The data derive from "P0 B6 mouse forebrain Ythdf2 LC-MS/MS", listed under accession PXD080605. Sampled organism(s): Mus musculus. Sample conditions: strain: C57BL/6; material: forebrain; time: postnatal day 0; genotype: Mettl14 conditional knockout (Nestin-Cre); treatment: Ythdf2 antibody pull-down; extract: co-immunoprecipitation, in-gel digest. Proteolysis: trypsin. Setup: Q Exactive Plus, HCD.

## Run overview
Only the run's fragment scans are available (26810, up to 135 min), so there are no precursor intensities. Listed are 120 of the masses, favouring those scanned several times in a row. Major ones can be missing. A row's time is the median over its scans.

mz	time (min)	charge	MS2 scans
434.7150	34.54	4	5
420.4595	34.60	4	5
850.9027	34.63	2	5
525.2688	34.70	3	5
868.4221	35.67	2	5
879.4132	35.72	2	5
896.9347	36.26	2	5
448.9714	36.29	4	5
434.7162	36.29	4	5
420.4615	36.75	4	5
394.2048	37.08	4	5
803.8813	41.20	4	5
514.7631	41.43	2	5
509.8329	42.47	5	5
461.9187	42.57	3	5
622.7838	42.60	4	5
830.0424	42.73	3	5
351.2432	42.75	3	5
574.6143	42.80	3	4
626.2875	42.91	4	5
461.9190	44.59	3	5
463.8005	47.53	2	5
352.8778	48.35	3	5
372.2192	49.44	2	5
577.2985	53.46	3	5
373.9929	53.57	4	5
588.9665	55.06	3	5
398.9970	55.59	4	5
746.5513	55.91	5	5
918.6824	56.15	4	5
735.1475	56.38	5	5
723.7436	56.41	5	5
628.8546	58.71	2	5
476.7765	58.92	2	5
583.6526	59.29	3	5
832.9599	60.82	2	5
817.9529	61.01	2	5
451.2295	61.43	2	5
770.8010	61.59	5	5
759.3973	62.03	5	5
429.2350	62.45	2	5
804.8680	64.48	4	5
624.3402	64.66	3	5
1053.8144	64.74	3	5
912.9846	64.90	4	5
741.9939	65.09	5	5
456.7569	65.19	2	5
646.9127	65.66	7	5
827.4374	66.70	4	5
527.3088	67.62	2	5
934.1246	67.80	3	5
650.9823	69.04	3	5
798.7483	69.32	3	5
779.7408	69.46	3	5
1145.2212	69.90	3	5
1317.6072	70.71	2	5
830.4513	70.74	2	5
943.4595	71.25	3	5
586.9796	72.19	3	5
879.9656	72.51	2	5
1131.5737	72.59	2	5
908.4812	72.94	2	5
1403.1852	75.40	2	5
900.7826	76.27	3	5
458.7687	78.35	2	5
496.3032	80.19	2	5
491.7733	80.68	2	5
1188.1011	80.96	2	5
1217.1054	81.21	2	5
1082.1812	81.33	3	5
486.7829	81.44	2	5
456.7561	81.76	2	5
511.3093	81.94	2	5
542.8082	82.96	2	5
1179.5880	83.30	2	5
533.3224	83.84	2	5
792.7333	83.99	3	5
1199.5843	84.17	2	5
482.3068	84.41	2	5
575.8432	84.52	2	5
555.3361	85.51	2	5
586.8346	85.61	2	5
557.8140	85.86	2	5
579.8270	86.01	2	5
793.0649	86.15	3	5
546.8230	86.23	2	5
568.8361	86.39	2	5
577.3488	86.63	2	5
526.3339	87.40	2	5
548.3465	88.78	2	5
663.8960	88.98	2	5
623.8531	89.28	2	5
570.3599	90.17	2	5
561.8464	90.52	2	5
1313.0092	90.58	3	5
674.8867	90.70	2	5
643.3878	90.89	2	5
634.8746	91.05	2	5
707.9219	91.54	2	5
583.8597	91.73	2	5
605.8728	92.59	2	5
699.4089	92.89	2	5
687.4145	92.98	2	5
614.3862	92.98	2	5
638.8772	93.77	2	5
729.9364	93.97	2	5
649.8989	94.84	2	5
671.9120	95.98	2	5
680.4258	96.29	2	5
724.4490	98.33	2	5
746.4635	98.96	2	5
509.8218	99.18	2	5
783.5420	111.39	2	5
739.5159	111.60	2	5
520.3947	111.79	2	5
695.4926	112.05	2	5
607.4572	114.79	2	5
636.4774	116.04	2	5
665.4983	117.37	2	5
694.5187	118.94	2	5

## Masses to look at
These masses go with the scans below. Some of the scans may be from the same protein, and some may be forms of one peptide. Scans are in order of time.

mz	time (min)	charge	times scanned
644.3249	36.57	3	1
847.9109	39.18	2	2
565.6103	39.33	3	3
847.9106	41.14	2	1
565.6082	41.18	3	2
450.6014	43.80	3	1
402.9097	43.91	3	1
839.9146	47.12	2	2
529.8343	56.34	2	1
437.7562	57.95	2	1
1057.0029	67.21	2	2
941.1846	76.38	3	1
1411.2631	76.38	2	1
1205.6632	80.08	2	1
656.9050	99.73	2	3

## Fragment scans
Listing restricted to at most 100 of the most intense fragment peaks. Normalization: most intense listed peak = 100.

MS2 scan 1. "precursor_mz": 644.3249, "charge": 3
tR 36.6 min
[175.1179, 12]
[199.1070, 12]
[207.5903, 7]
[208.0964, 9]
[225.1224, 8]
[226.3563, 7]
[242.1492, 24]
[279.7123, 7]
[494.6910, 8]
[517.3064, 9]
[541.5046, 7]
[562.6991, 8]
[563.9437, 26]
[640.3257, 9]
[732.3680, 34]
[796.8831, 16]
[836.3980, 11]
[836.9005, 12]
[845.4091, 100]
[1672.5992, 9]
First choice: LQPEGQTSGSSRADGVSVR - 0.90
Peak identities:
175.12  y_1
225.12  b_2-NH3
242.15  b_2
517.31  y_5
563.94  y_17+++
732.37  y_15++
796.88  y_16++
836.40  y_17-H2O++
836.90  y_17-NH3++
845.41  y_17++

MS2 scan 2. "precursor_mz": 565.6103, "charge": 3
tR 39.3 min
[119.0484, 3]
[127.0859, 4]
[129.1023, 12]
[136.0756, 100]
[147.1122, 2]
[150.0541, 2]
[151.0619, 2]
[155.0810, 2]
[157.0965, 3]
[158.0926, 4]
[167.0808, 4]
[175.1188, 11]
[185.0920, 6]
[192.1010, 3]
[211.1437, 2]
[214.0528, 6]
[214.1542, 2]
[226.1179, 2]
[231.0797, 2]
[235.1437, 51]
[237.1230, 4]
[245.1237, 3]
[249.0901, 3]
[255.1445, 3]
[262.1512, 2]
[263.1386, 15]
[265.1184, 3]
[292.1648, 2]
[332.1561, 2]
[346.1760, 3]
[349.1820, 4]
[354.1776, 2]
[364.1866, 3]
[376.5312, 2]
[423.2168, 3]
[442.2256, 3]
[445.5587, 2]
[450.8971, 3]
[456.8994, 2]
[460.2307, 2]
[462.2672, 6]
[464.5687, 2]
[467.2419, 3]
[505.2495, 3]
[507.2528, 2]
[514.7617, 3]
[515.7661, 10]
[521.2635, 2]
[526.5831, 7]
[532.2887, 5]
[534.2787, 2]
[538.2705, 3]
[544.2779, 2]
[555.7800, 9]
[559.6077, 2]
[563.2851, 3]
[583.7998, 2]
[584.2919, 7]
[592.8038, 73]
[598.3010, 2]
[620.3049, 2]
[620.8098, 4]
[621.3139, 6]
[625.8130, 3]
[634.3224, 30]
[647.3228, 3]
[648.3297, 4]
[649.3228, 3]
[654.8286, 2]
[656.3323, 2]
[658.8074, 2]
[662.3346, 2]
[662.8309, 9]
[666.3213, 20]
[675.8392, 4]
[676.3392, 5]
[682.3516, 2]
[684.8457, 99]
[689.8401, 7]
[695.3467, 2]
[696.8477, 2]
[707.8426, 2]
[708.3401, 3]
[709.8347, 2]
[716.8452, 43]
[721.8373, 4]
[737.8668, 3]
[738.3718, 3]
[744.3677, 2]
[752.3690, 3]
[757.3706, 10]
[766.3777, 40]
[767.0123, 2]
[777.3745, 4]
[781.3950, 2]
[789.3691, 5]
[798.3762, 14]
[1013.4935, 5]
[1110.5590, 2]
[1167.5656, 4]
First choice: VYTM[Oxidation]GPPREE[Carbamidomethyl]LSSR - 0.70
Peak identities:
127.09  internal-GP-CO
136.08  imm Y
155.08  internal-GP
158.09  y_1-NH3
175.12  y_1
231.08  internal-TM[Oxidation]-H2O
235.14  a_2
237.12  internal-YT-CO
249.09  internal-TM[Oxidation]
262.15  y_2
263.14  b_2
265.12  internal-YT
332.16  y_3-NH3
346.18  b_3-H2O
349.18  y_3
364.19  b_3
462.27  y_4
467.24  y_7++
507.25  y_8-NH3++
515.77  y_8++
544.28  precursor-CH4SO+++
555.78  y_9-NH3++
559.61  precursor-H2O+++
583.80  y_10-H2O++
584.29  y_10-NH3++
592.80  y_10++
634.32  y_11-CH4SO++
648.33  y_5
666.32  y_11++
682.35  internal-PREE[Carbamidomethyl]L
684.85  y_12-CH4SO++
707.84  y_12-H2O++
708.34  b_12-H2O++
716.85  y_12++
766.38  y_13-CH4SO++
777.37  y_6
789.37  y_13-H2O++
798.38  y_13++
1013.49  y_8-NH3
1110.56  y_9-NH3
1167.57  y_10-NH3

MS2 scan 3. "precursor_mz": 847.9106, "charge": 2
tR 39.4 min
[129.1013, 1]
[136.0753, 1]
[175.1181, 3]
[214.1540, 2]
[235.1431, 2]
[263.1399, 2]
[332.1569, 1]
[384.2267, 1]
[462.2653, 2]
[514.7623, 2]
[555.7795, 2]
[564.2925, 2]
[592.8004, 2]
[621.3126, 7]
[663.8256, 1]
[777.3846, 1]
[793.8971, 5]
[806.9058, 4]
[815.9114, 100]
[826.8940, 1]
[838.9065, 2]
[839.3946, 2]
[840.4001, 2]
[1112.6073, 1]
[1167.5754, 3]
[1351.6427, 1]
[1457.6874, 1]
First choice: VYTM[Oxidation]GPPREE[Carbamidomethyl]LSSR - 0.20; else VYTM[Oxidation]GPPRE[Carbamidomethyl]ELSSR - 0.20
Localization is not certain.
Peak identities for the leading candidate:
136.08  imm Y
175.12  y_1
235.14  a_2
263.14  b_2
332.16  y_3-NH3
462.27  y_4
555.78  y_9-NH3++
564.29  y_9++
592.80  y_10++
777.38  y_6
815.91  precursor-CH4SO++
838.91  precursor-H2O++
839.39  precursor-NH3++
1167.58  y_10-NH3

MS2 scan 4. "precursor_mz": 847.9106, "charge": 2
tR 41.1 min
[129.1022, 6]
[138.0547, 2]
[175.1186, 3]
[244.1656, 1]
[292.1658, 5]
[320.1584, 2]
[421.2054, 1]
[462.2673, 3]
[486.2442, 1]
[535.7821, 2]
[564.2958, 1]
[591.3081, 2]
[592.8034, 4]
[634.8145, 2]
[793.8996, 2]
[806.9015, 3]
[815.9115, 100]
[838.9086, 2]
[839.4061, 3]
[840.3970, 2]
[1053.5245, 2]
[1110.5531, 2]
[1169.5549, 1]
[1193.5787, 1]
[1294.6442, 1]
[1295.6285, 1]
First choice: [Carbamidomethyl]-VYTM[Oxidation]GPPREELSSR - 0.70
Peak identities:
129.10  a_1
175.12  y_1
292.17  a_2
320.16  b_2
421.21  b_3
462.27  y_4
535.78  y_9++
564.30  y_10++
591.31  y_5
815.91  precursor-CH4SO++
838.91  precursor-H2O++
839.41  precursor-NH3++
1053.52  y_9-NH3
1110.55  y_10-NH3
1169.55  b_10-CH4SO

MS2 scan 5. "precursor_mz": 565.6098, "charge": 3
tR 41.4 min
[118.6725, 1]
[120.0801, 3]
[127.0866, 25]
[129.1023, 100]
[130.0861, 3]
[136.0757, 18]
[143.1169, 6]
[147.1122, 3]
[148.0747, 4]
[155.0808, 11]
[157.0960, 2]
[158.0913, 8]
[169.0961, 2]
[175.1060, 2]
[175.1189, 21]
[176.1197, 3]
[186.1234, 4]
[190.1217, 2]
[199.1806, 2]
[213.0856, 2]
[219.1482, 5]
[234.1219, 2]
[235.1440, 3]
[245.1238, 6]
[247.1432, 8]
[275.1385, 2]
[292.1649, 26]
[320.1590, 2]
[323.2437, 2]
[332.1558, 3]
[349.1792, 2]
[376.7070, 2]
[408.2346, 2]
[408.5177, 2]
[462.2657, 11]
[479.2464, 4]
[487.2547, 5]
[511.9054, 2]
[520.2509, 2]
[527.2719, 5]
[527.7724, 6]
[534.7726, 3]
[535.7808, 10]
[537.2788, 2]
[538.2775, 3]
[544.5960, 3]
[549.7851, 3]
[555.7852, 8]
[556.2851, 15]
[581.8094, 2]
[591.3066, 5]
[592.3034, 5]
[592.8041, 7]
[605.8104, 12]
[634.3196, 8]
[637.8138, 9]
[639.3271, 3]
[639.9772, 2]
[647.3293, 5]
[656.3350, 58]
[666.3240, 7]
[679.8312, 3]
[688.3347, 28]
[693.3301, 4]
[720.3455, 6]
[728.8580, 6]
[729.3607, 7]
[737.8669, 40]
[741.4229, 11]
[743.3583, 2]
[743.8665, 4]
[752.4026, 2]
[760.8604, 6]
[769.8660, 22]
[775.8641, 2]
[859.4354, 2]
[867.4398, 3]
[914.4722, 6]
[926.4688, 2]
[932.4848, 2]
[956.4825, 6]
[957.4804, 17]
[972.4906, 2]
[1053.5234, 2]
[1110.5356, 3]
First choice: [Carbamidomethyl]-VYTM[Oxidation]GPPREELSSR - 0.90
Peak identities:
127.09  internal-GP-CO
129.10  a_1
136.08  imm Y
155.08  internal-GP
157.10  b_1
158.09  y_1-NH3
175.12  y_1
245.12  y_2-NH3
292.16  a_2
320.16  b_2
332.16  y_3-NH3
349.18  y_3
408.23  internal-GPPR
462.27  y_4
487.25  y_8++
527.27  y_9-NH3++
527.77  y_9-NH3++ isotope
535.78  y_9++
555.79  y_10-NH3++
591.31  y_5
605.81  y_11-CH4SO++
637.81  y_11++
656.34  y_12-CH4SO++
679.83  y_12-NH3++
688.33  y_12++
720.35  y_6
737.87  y_13-CH4SO++
760.86  b_13++
769.87  y_13++
859.44  y_7-NH3
956.48  y_8-NH3
1053.52  y_9-NH3
1110.54  y_10-NH3

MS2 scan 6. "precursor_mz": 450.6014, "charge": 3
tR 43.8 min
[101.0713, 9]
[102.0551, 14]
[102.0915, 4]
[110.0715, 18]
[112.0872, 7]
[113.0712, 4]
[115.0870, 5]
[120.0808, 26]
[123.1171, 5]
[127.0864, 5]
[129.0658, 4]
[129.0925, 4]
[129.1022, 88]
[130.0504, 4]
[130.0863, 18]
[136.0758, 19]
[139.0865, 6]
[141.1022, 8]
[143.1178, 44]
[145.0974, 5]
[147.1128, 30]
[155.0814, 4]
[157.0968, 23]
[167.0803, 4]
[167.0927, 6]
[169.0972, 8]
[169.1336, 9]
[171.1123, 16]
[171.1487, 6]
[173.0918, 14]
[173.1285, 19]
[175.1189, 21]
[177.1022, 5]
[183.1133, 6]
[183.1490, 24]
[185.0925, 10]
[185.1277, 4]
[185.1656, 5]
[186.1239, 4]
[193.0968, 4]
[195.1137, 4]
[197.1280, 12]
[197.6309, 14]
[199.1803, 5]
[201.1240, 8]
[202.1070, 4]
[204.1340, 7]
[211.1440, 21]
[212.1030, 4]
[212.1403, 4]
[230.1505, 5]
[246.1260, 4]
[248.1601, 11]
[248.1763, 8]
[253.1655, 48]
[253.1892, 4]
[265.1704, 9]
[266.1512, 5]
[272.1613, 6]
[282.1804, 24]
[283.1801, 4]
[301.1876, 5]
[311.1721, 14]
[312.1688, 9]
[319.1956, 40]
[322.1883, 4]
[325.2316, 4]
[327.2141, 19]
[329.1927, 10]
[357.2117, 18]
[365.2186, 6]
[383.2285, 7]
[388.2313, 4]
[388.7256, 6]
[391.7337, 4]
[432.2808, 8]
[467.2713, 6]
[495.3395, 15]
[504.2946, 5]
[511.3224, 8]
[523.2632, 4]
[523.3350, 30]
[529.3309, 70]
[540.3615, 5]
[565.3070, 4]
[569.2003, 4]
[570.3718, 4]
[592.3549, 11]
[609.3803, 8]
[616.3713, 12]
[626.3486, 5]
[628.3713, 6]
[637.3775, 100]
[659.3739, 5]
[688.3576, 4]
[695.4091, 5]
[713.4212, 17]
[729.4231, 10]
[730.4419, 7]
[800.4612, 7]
First choice: [Carbamidomethyl]-LRPVNPSPLATK - 0.85
Peak identities:
112.09  imm R-NH3
129.10  y_1-H2O
130.09  y_1-NH3
143.12  a_1
145.10  internal-AT-CO
147.11  y_1
155.08  internal-AT-H2O
157.10  internal-PS-CO
167.08  internal-PS-H2O
169.13  internal-PV-CO
171.11  b_1
173.09  internal-AT
183.15  internal-PL-CO
185.09  internal-PS
185.13  internal-LA
197.13  internal-PV
211.14  internal-PL
212.10  internal-NP
230.15  y_2-H2O
248.16  y_2
253.17  b_4-H2O++
265.17  y_5++
282.18  internal-PLA
301.19  y_3-H2O
311.17  internal-PVN
319.20  y_3
327.21  b_2
357.21  y_7++
383.23  internal-PLAT
432.28  y_4
467.27  internal-RPVN
495.34  a_4
511.32  y_5-H2O
523.34  b_4
529.33  y_5
609.38  a_5
616.37  y_6
637.38  b_5
695.41  y_7-H2O
713.42  y_7

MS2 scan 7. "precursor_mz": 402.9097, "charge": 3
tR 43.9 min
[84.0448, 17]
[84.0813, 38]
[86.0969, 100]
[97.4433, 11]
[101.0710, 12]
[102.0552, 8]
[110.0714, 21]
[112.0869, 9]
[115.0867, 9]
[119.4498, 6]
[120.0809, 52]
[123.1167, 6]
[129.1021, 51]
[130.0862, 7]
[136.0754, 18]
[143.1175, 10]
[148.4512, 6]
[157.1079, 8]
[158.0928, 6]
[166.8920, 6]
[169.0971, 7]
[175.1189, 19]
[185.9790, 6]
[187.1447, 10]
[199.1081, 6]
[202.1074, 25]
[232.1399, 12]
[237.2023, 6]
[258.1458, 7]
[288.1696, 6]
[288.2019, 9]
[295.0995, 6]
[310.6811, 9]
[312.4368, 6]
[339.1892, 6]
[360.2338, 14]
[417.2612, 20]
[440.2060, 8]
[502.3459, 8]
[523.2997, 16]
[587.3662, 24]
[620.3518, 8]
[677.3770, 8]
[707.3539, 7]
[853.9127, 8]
First choice: RLFLGPYKGR - 0.99
Peak identities:
84.08  imm K-NH3
86.10  imm L/I
112.09  imm R-NH3
120.08  imm F
136.08  imm Y
157.11  y_1-H2O
158.09  y_1-NH3
175.12  y_1
232.14  y_2
310.68  y_5++
339.19  y_6++
360.23  y_3
417.26  b_3
523.30  y_4
587.37  b_5
620.35  y_5
677.38  y_6

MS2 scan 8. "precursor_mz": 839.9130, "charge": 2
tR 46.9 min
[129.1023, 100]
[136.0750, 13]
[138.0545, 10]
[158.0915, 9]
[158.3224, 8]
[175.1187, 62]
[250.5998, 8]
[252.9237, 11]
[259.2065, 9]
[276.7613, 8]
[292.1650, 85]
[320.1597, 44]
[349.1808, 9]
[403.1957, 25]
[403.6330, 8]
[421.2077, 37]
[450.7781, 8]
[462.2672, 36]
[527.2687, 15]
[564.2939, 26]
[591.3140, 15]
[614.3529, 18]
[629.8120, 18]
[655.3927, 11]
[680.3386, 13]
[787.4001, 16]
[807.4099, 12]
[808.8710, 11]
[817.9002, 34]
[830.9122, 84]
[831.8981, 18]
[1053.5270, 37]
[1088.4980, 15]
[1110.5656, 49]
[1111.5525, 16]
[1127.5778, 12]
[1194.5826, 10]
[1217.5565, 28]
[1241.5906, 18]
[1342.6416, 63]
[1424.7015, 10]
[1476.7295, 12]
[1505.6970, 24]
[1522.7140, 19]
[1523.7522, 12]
Against scan 5, this peptide measures about 16.00 Da lighter. The peaks in common include scan 5's b_2, y_1, y_3, y_4 and y_5. Shifted by that mass, divided by the ion's charge: scan 5's y_11++ to 629.81, y_12++ to 680.34.
First choice: [Carbamidomethyl]-VYTMGPPREELSSR - 0.85
Peak identities:
129.10  a_1
136.08  imm Y
158.09  y_1-NH3
175.12  y_1
292.17  a_2
320.16  b_2
349.18  y_3
403.20  b_3-H2O
421.21  b_3
462.27  y_4
527.27  y_9-NH3++
564.29  y_10++
591.31  y_5
629.81  y_11++
680.34  y_12++
830.91  precursor-H2O++
1053.53  y_9-NH3
1110.57  y_10-NH3
1127.58  y_10
1217.56  b_10
1241.59  y_11-NH3
1342.64  y_12-NH3
1505.70  y_13-NH3
1522.71  y_13

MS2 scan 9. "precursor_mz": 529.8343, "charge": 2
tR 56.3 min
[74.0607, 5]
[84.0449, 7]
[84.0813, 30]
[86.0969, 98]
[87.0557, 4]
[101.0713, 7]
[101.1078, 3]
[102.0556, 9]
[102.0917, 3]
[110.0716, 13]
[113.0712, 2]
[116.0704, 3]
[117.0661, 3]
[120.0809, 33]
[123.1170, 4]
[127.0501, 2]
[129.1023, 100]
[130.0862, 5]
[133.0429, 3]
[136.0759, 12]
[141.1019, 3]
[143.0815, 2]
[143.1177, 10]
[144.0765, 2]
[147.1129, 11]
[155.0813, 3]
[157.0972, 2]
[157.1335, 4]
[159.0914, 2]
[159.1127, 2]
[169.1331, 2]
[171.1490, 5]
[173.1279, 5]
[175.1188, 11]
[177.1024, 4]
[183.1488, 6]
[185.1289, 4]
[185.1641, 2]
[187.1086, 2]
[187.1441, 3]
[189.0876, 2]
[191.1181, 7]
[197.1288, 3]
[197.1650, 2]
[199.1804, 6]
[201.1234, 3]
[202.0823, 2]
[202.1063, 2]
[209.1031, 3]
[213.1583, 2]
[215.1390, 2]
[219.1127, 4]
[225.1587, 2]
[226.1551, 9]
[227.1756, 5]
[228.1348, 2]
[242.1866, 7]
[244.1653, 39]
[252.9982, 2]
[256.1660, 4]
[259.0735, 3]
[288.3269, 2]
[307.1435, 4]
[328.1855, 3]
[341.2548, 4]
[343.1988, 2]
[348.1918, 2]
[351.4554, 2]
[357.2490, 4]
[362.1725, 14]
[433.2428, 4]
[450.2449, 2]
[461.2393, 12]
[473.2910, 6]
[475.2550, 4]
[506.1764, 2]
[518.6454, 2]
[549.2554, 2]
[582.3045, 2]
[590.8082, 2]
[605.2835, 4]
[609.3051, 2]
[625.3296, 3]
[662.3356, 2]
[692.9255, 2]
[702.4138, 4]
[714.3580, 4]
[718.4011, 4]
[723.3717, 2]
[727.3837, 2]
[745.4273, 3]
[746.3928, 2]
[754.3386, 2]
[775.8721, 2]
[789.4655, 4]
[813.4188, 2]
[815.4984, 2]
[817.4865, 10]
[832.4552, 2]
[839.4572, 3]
First choice: IKVDFVIPK - 0.98
Peak identities:
84.08  imm K-NH3
86.10  imm L/I
101.11  imm K
120.08  imm F
129.10  y_1-H2O
130.09  y_1-NH3
147.11  y_1
225.16  b_2-NH3
226.16  y_2-H2O
242.19  b_2
244.17  y_2
341.25  b_3
343.20  b_6-NH3++
357.25  y_3
362.17  internal-VDF
461.24  internal-VDFV
473.29  y_8++
475.26  internal-DFVI
702.41  b_6
815.50  b_7
817.49  y_7

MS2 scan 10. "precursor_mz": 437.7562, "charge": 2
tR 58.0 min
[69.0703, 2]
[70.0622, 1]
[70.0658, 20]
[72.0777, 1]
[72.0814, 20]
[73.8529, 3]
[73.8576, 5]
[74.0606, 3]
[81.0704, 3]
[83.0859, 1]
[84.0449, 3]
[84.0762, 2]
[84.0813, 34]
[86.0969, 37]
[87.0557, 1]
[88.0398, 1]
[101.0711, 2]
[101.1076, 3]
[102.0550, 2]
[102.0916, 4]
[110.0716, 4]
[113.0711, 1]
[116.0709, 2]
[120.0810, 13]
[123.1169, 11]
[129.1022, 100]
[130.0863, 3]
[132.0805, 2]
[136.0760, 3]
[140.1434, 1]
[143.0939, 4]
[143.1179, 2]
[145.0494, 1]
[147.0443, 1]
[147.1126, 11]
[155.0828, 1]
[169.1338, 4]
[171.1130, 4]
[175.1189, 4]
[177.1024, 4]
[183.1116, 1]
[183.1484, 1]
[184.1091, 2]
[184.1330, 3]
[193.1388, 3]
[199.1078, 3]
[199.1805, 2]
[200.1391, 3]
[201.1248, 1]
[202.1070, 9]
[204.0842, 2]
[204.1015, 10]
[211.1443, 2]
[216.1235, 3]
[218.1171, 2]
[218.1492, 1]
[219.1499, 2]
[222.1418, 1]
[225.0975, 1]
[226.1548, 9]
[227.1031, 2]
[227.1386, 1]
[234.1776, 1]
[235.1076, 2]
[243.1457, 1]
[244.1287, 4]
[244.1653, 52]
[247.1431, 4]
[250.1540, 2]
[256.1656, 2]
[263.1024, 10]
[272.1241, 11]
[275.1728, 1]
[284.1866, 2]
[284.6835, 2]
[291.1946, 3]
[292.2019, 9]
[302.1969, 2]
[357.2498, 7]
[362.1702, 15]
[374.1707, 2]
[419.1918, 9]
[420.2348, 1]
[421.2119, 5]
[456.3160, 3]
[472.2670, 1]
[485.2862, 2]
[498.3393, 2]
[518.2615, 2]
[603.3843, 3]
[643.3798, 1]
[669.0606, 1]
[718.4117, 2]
Against scan 9, this peptide measures about 184.16 Da lighter. The peaks in common include that scan's y_1, y_2 and y_3. Moved by the same mass: scan 9's b_6 to 518.26 (b_4 here).
First choice: [Carbamidomethyl]-VDFVIPK - 0.90
Peak identities:
70.07  imm P
72.08  imm V
84.08  imm K-NH3
86.10  imm L/I
88.04  imm D
101.11  imm K
120.08  imm F
129.10  a_1
130.09  y_1-NH3
147.11  y_1
183.15  internal-IP-CO
211.14  internal-IP
219.15  internal-FV-CO
226.15  y_2-H2O
227.14  y_2-NH3
235.11  internal-DF-CO
244.13  a_2
244.17  y_2
247.14  internal-FV
263.10  internal-DF
272.12  b_2
302.20  y_5++
357.25  y_3
362.17  internal-DFV
419.19  b_3
456.32  y_4
518.26  b_4
603.38  y_5
718.41  y_6

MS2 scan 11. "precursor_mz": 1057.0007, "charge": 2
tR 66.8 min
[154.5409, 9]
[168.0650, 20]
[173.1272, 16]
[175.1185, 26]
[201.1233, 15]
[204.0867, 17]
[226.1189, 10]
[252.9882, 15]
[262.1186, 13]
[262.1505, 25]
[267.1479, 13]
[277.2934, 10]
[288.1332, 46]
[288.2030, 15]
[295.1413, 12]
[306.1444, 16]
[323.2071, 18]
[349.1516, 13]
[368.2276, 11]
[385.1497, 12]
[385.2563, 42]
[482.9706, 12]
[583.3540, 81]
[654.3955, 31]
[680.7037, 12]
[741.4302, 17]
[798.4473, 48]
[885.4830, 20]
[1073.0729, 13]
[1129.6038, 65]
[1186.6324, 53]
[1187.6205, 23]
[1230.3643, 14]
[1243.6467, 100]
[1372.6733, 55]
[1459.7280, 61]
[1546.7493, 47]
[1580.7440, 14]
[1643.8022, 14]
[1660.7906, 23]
First choice: ASFFNSSEGGPFSGSAPTPLR - 0.99
Peak identities:
175.12  y_1
262.12  internal-FN
288.13  b_3-H2O
288.20  y_2
306.14  b_3
349.15  internal-FNS
368.23  y_3-NH3
385.26  y_3
583.35  y_5
654.40  y_6
741.43  y_7
798.45  y_8
885.48  y_9
1129.60  y_11
1186.63  y_12
1243.65  y_13
1372.67  y_14
1459.73  y_15
1546.75  y_16
1660.79  y_17

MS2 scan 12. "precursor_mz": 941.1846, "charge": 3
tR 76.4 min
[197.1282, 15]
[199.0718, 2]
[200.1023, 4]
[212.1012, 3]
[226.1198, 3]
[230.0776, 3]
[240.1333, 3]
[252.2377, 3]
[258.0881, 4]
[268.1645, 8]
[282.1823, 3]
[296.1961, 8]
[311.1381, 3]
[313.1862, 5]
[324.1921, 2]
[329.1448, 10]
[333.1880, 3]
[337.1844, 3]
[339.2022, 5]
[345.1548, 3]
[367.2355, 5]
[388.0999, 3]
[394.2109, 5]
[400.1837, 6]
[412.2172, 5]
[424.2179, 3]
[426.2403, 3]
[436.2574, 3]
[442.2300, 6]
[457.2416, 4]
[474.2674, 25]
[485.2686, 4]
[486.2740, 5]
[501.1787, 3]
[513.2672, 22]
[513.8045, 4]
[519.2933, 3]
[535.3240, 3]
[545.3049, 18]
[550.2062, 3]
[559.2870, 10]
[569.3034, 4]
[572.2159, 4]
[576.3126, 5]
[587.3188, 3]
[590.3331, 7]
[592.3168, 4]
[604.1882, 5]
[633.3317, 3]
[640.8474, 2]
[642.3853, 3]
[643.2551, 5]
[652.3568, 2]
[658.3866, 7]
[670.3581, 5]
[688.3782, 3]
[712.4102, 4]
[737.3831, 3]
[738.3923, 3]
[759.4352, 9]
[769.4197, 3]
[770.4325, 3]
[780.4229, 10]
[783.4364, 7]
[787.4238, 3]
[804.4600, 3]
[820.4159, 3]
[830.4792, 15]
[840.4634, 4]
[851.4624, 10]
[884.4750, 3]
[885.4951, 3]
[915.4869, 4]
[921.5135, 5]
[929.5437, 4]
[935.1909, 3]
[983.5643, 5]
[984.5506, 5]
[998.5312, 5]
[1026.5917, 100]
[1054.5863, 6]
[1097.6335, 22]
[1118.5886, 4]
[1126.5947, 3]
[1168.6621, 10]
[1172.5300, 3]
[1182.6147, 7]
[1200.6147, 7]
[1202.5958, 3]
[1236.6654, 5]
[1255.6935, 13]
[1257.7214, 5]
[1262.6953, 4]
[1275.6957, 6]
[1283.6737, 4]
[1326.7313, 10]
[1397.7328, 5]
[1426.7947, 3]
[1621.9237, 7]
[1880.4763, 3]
First choice: LAQEAPGLAFTTPVVASAAPVATLAPTTR - 0.99
Peak identities:
197.13  internal-PV
200.10  internal-AQ
226.12  internal-APG
240.13  internal-AAP
268.16  internal-PGL
282.18  internal-LAP
296.20  internal-PVV
313.19  b_3
329.14  internal-AQE
339.20  internal-APGL
367.24  internal-PVVA
400.18  internal-AQEA
424.22  b_4-H2O
442.23  b_4
457.24  y_4-NH3
474.27  y_4
485.27  a_5
486.27  internal-PGLAF
513.27  b_5
513.80  y_10++
545.30  y_5
587.32  internal-PGLAFT
592.32  b_6-H2O
658.39  y_6
759.44  y_7
780.42  b_8
830.48  y_8
851.46  b_9
929.54  y_9
935.19  precursor-H2O+++
998.53  b_10
1026.59  y_10
1097.63  y_11
1168.66  y_12
1182.61  b_12-H2O
1200.61  b_12
1255.69  y_13
1326.73  y_14
1621.92  y_17

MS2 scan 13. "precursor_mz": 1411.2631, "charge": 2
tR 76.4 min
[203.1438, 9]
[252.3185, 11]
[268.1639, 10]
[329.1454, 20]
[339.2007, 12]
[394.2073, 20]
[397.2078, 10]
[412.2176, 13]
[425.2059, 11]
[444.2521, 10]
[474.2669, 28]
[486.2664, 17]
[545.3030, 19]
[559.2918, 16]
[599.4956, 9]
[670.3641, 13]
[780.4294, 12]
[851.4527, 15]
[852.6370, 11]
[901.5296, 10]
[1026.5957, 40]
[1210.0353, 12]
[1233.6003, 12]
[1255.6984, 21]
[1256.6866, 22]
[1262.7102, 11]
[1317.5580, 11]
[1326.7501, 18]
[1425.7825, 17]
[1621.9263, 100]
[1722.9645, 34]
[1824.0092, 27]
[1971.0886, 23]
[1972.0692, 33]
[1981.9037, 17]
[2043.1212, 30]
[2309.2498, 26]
Same neutral mass as scan 12, at another charge and at about the same time. Shared peaks include that scan's b_8, b_9, y_4, y_5, y_10, y_13, y_14 and y_17.
First choice: LAQEAPGLAFTTPVVASAAPVATLAPTTR - 0.90
Peak identities:
268.16  internal-PGL
329.15  internal-AQE
339.20  internal-APGL
425.21  b_4-NH3
474.27  y_4
486.27  internal-PGLAF
545.30  y_5
780.43  b_8
851.45  b_9
1026.60  y_10
1255.70  y_13
1326.75  y_14
1425.78  y_15
1621.93  y_17
1722.96  y_18
1824.01  y_19
1971.09  y_20
2309.25  y_24

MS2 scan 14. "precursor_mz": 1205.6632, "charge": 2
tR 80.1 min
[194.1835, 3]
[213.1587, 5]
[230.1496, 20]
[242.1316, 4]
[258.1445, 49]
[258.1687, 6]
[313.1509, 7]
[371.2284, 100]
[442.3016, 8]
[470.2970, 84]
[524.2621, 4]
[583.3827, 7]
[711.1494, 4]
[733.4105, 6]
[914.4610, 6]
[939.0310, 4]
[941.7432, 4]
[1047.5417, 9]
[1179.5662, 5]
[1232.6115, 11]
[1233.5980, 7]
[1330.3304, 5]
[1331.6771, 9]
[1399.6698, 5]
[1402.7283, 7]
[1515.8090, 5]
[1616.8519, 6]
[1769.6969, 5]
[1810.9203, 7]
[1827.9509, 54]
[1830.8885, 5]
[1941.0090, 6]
First choice: [Carbamidomethyl]-SLLVIPNTLAVNAAQDSTDLVAK - 0.70
Peak identities:
213.16  internal-LV
230.15  a_2
258.14  b_2
313.15  internal-PNT
371.23  b_3
442.30  a_4
470.30  b_4
583.38  b_5
733.41  y_7
1047.54  y_10
1232.61  y_12
1331.68  y_13
1402.73  y_14
1515.81  y_15
1616.85  y_16
1810.92  y_18-NH3
1827.95  y_18
1941.01  y_19

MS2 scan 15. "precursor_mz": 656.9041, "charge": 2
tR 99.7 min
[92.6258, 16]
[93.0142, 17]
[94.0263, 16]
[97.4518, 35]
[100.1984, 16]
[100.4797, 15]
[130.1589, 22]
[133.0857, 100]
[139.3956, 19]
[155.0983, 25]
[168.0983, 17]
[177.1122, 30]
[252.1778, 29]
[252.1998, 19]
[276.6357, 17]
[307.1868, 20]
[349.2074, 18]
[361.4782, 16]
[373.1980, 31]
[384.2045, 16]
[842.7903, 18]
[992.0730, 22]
First choice: none found

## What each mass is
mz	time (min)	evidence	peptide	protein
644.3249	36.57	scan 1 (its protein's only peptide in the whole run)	LQPEGQTSGSSRADGVSVR	Ppfia3 (rests on one peptide)
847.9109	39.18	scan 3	VYTM[Oxidation]GPPREE[Carbamidomethyl]LSSR (only a guess)	-
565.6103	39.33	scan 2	VYTM[Oxidation]GPPREE[Carbamidomethyl]LSSR (uncertain)	-
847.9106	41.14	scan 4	[Carbamidomethyl]-VYTM[Oxidation]GPPREELSSR (uncertain)	-
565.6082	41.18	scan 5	[Carbamidomethyl]-VYTM[Oxidation]GPPREELSSR	-
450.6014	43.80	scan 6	[Carbamidomethyl]-LRPVNPSPLATK	Fxr2
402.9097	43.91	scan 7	RLFLGPYKGR	Oga
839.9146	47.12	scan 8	[Carbamidomethyl]-VYTMGPPREELSSR	-
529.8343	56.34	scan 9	IKVDFVIPK	Csde1
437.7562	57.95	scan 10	[Carbamidomethyl]-VDFVIPK	Csde1
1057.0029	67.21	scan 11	ASFFNSSEGGPFSGSAPTPLR	Ahdc1
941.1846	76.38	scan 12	LAQEAPGLAFTTPVVASAAPVATLAPTTR	Camsap3
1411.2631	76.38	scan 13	LAQEAPGLAFTTPVVASAAPVATLAPTTR	Camsap3
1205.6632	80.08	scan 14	[Carbamidomethyl]-SLLVIPNTLAVNAAQDSTDLVAK (uncertain)	Tcp1, if the peptide is right
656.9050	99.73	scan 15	probably an ethoxylated polymer, one of a series with steps of C2H4O	-

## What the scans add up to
- Scans 9 and 10: 2 peptides of Cold shock domain-containing protein E1 (Csde1, Q91W50). These scans cover residues 287-295 of its 798 residues.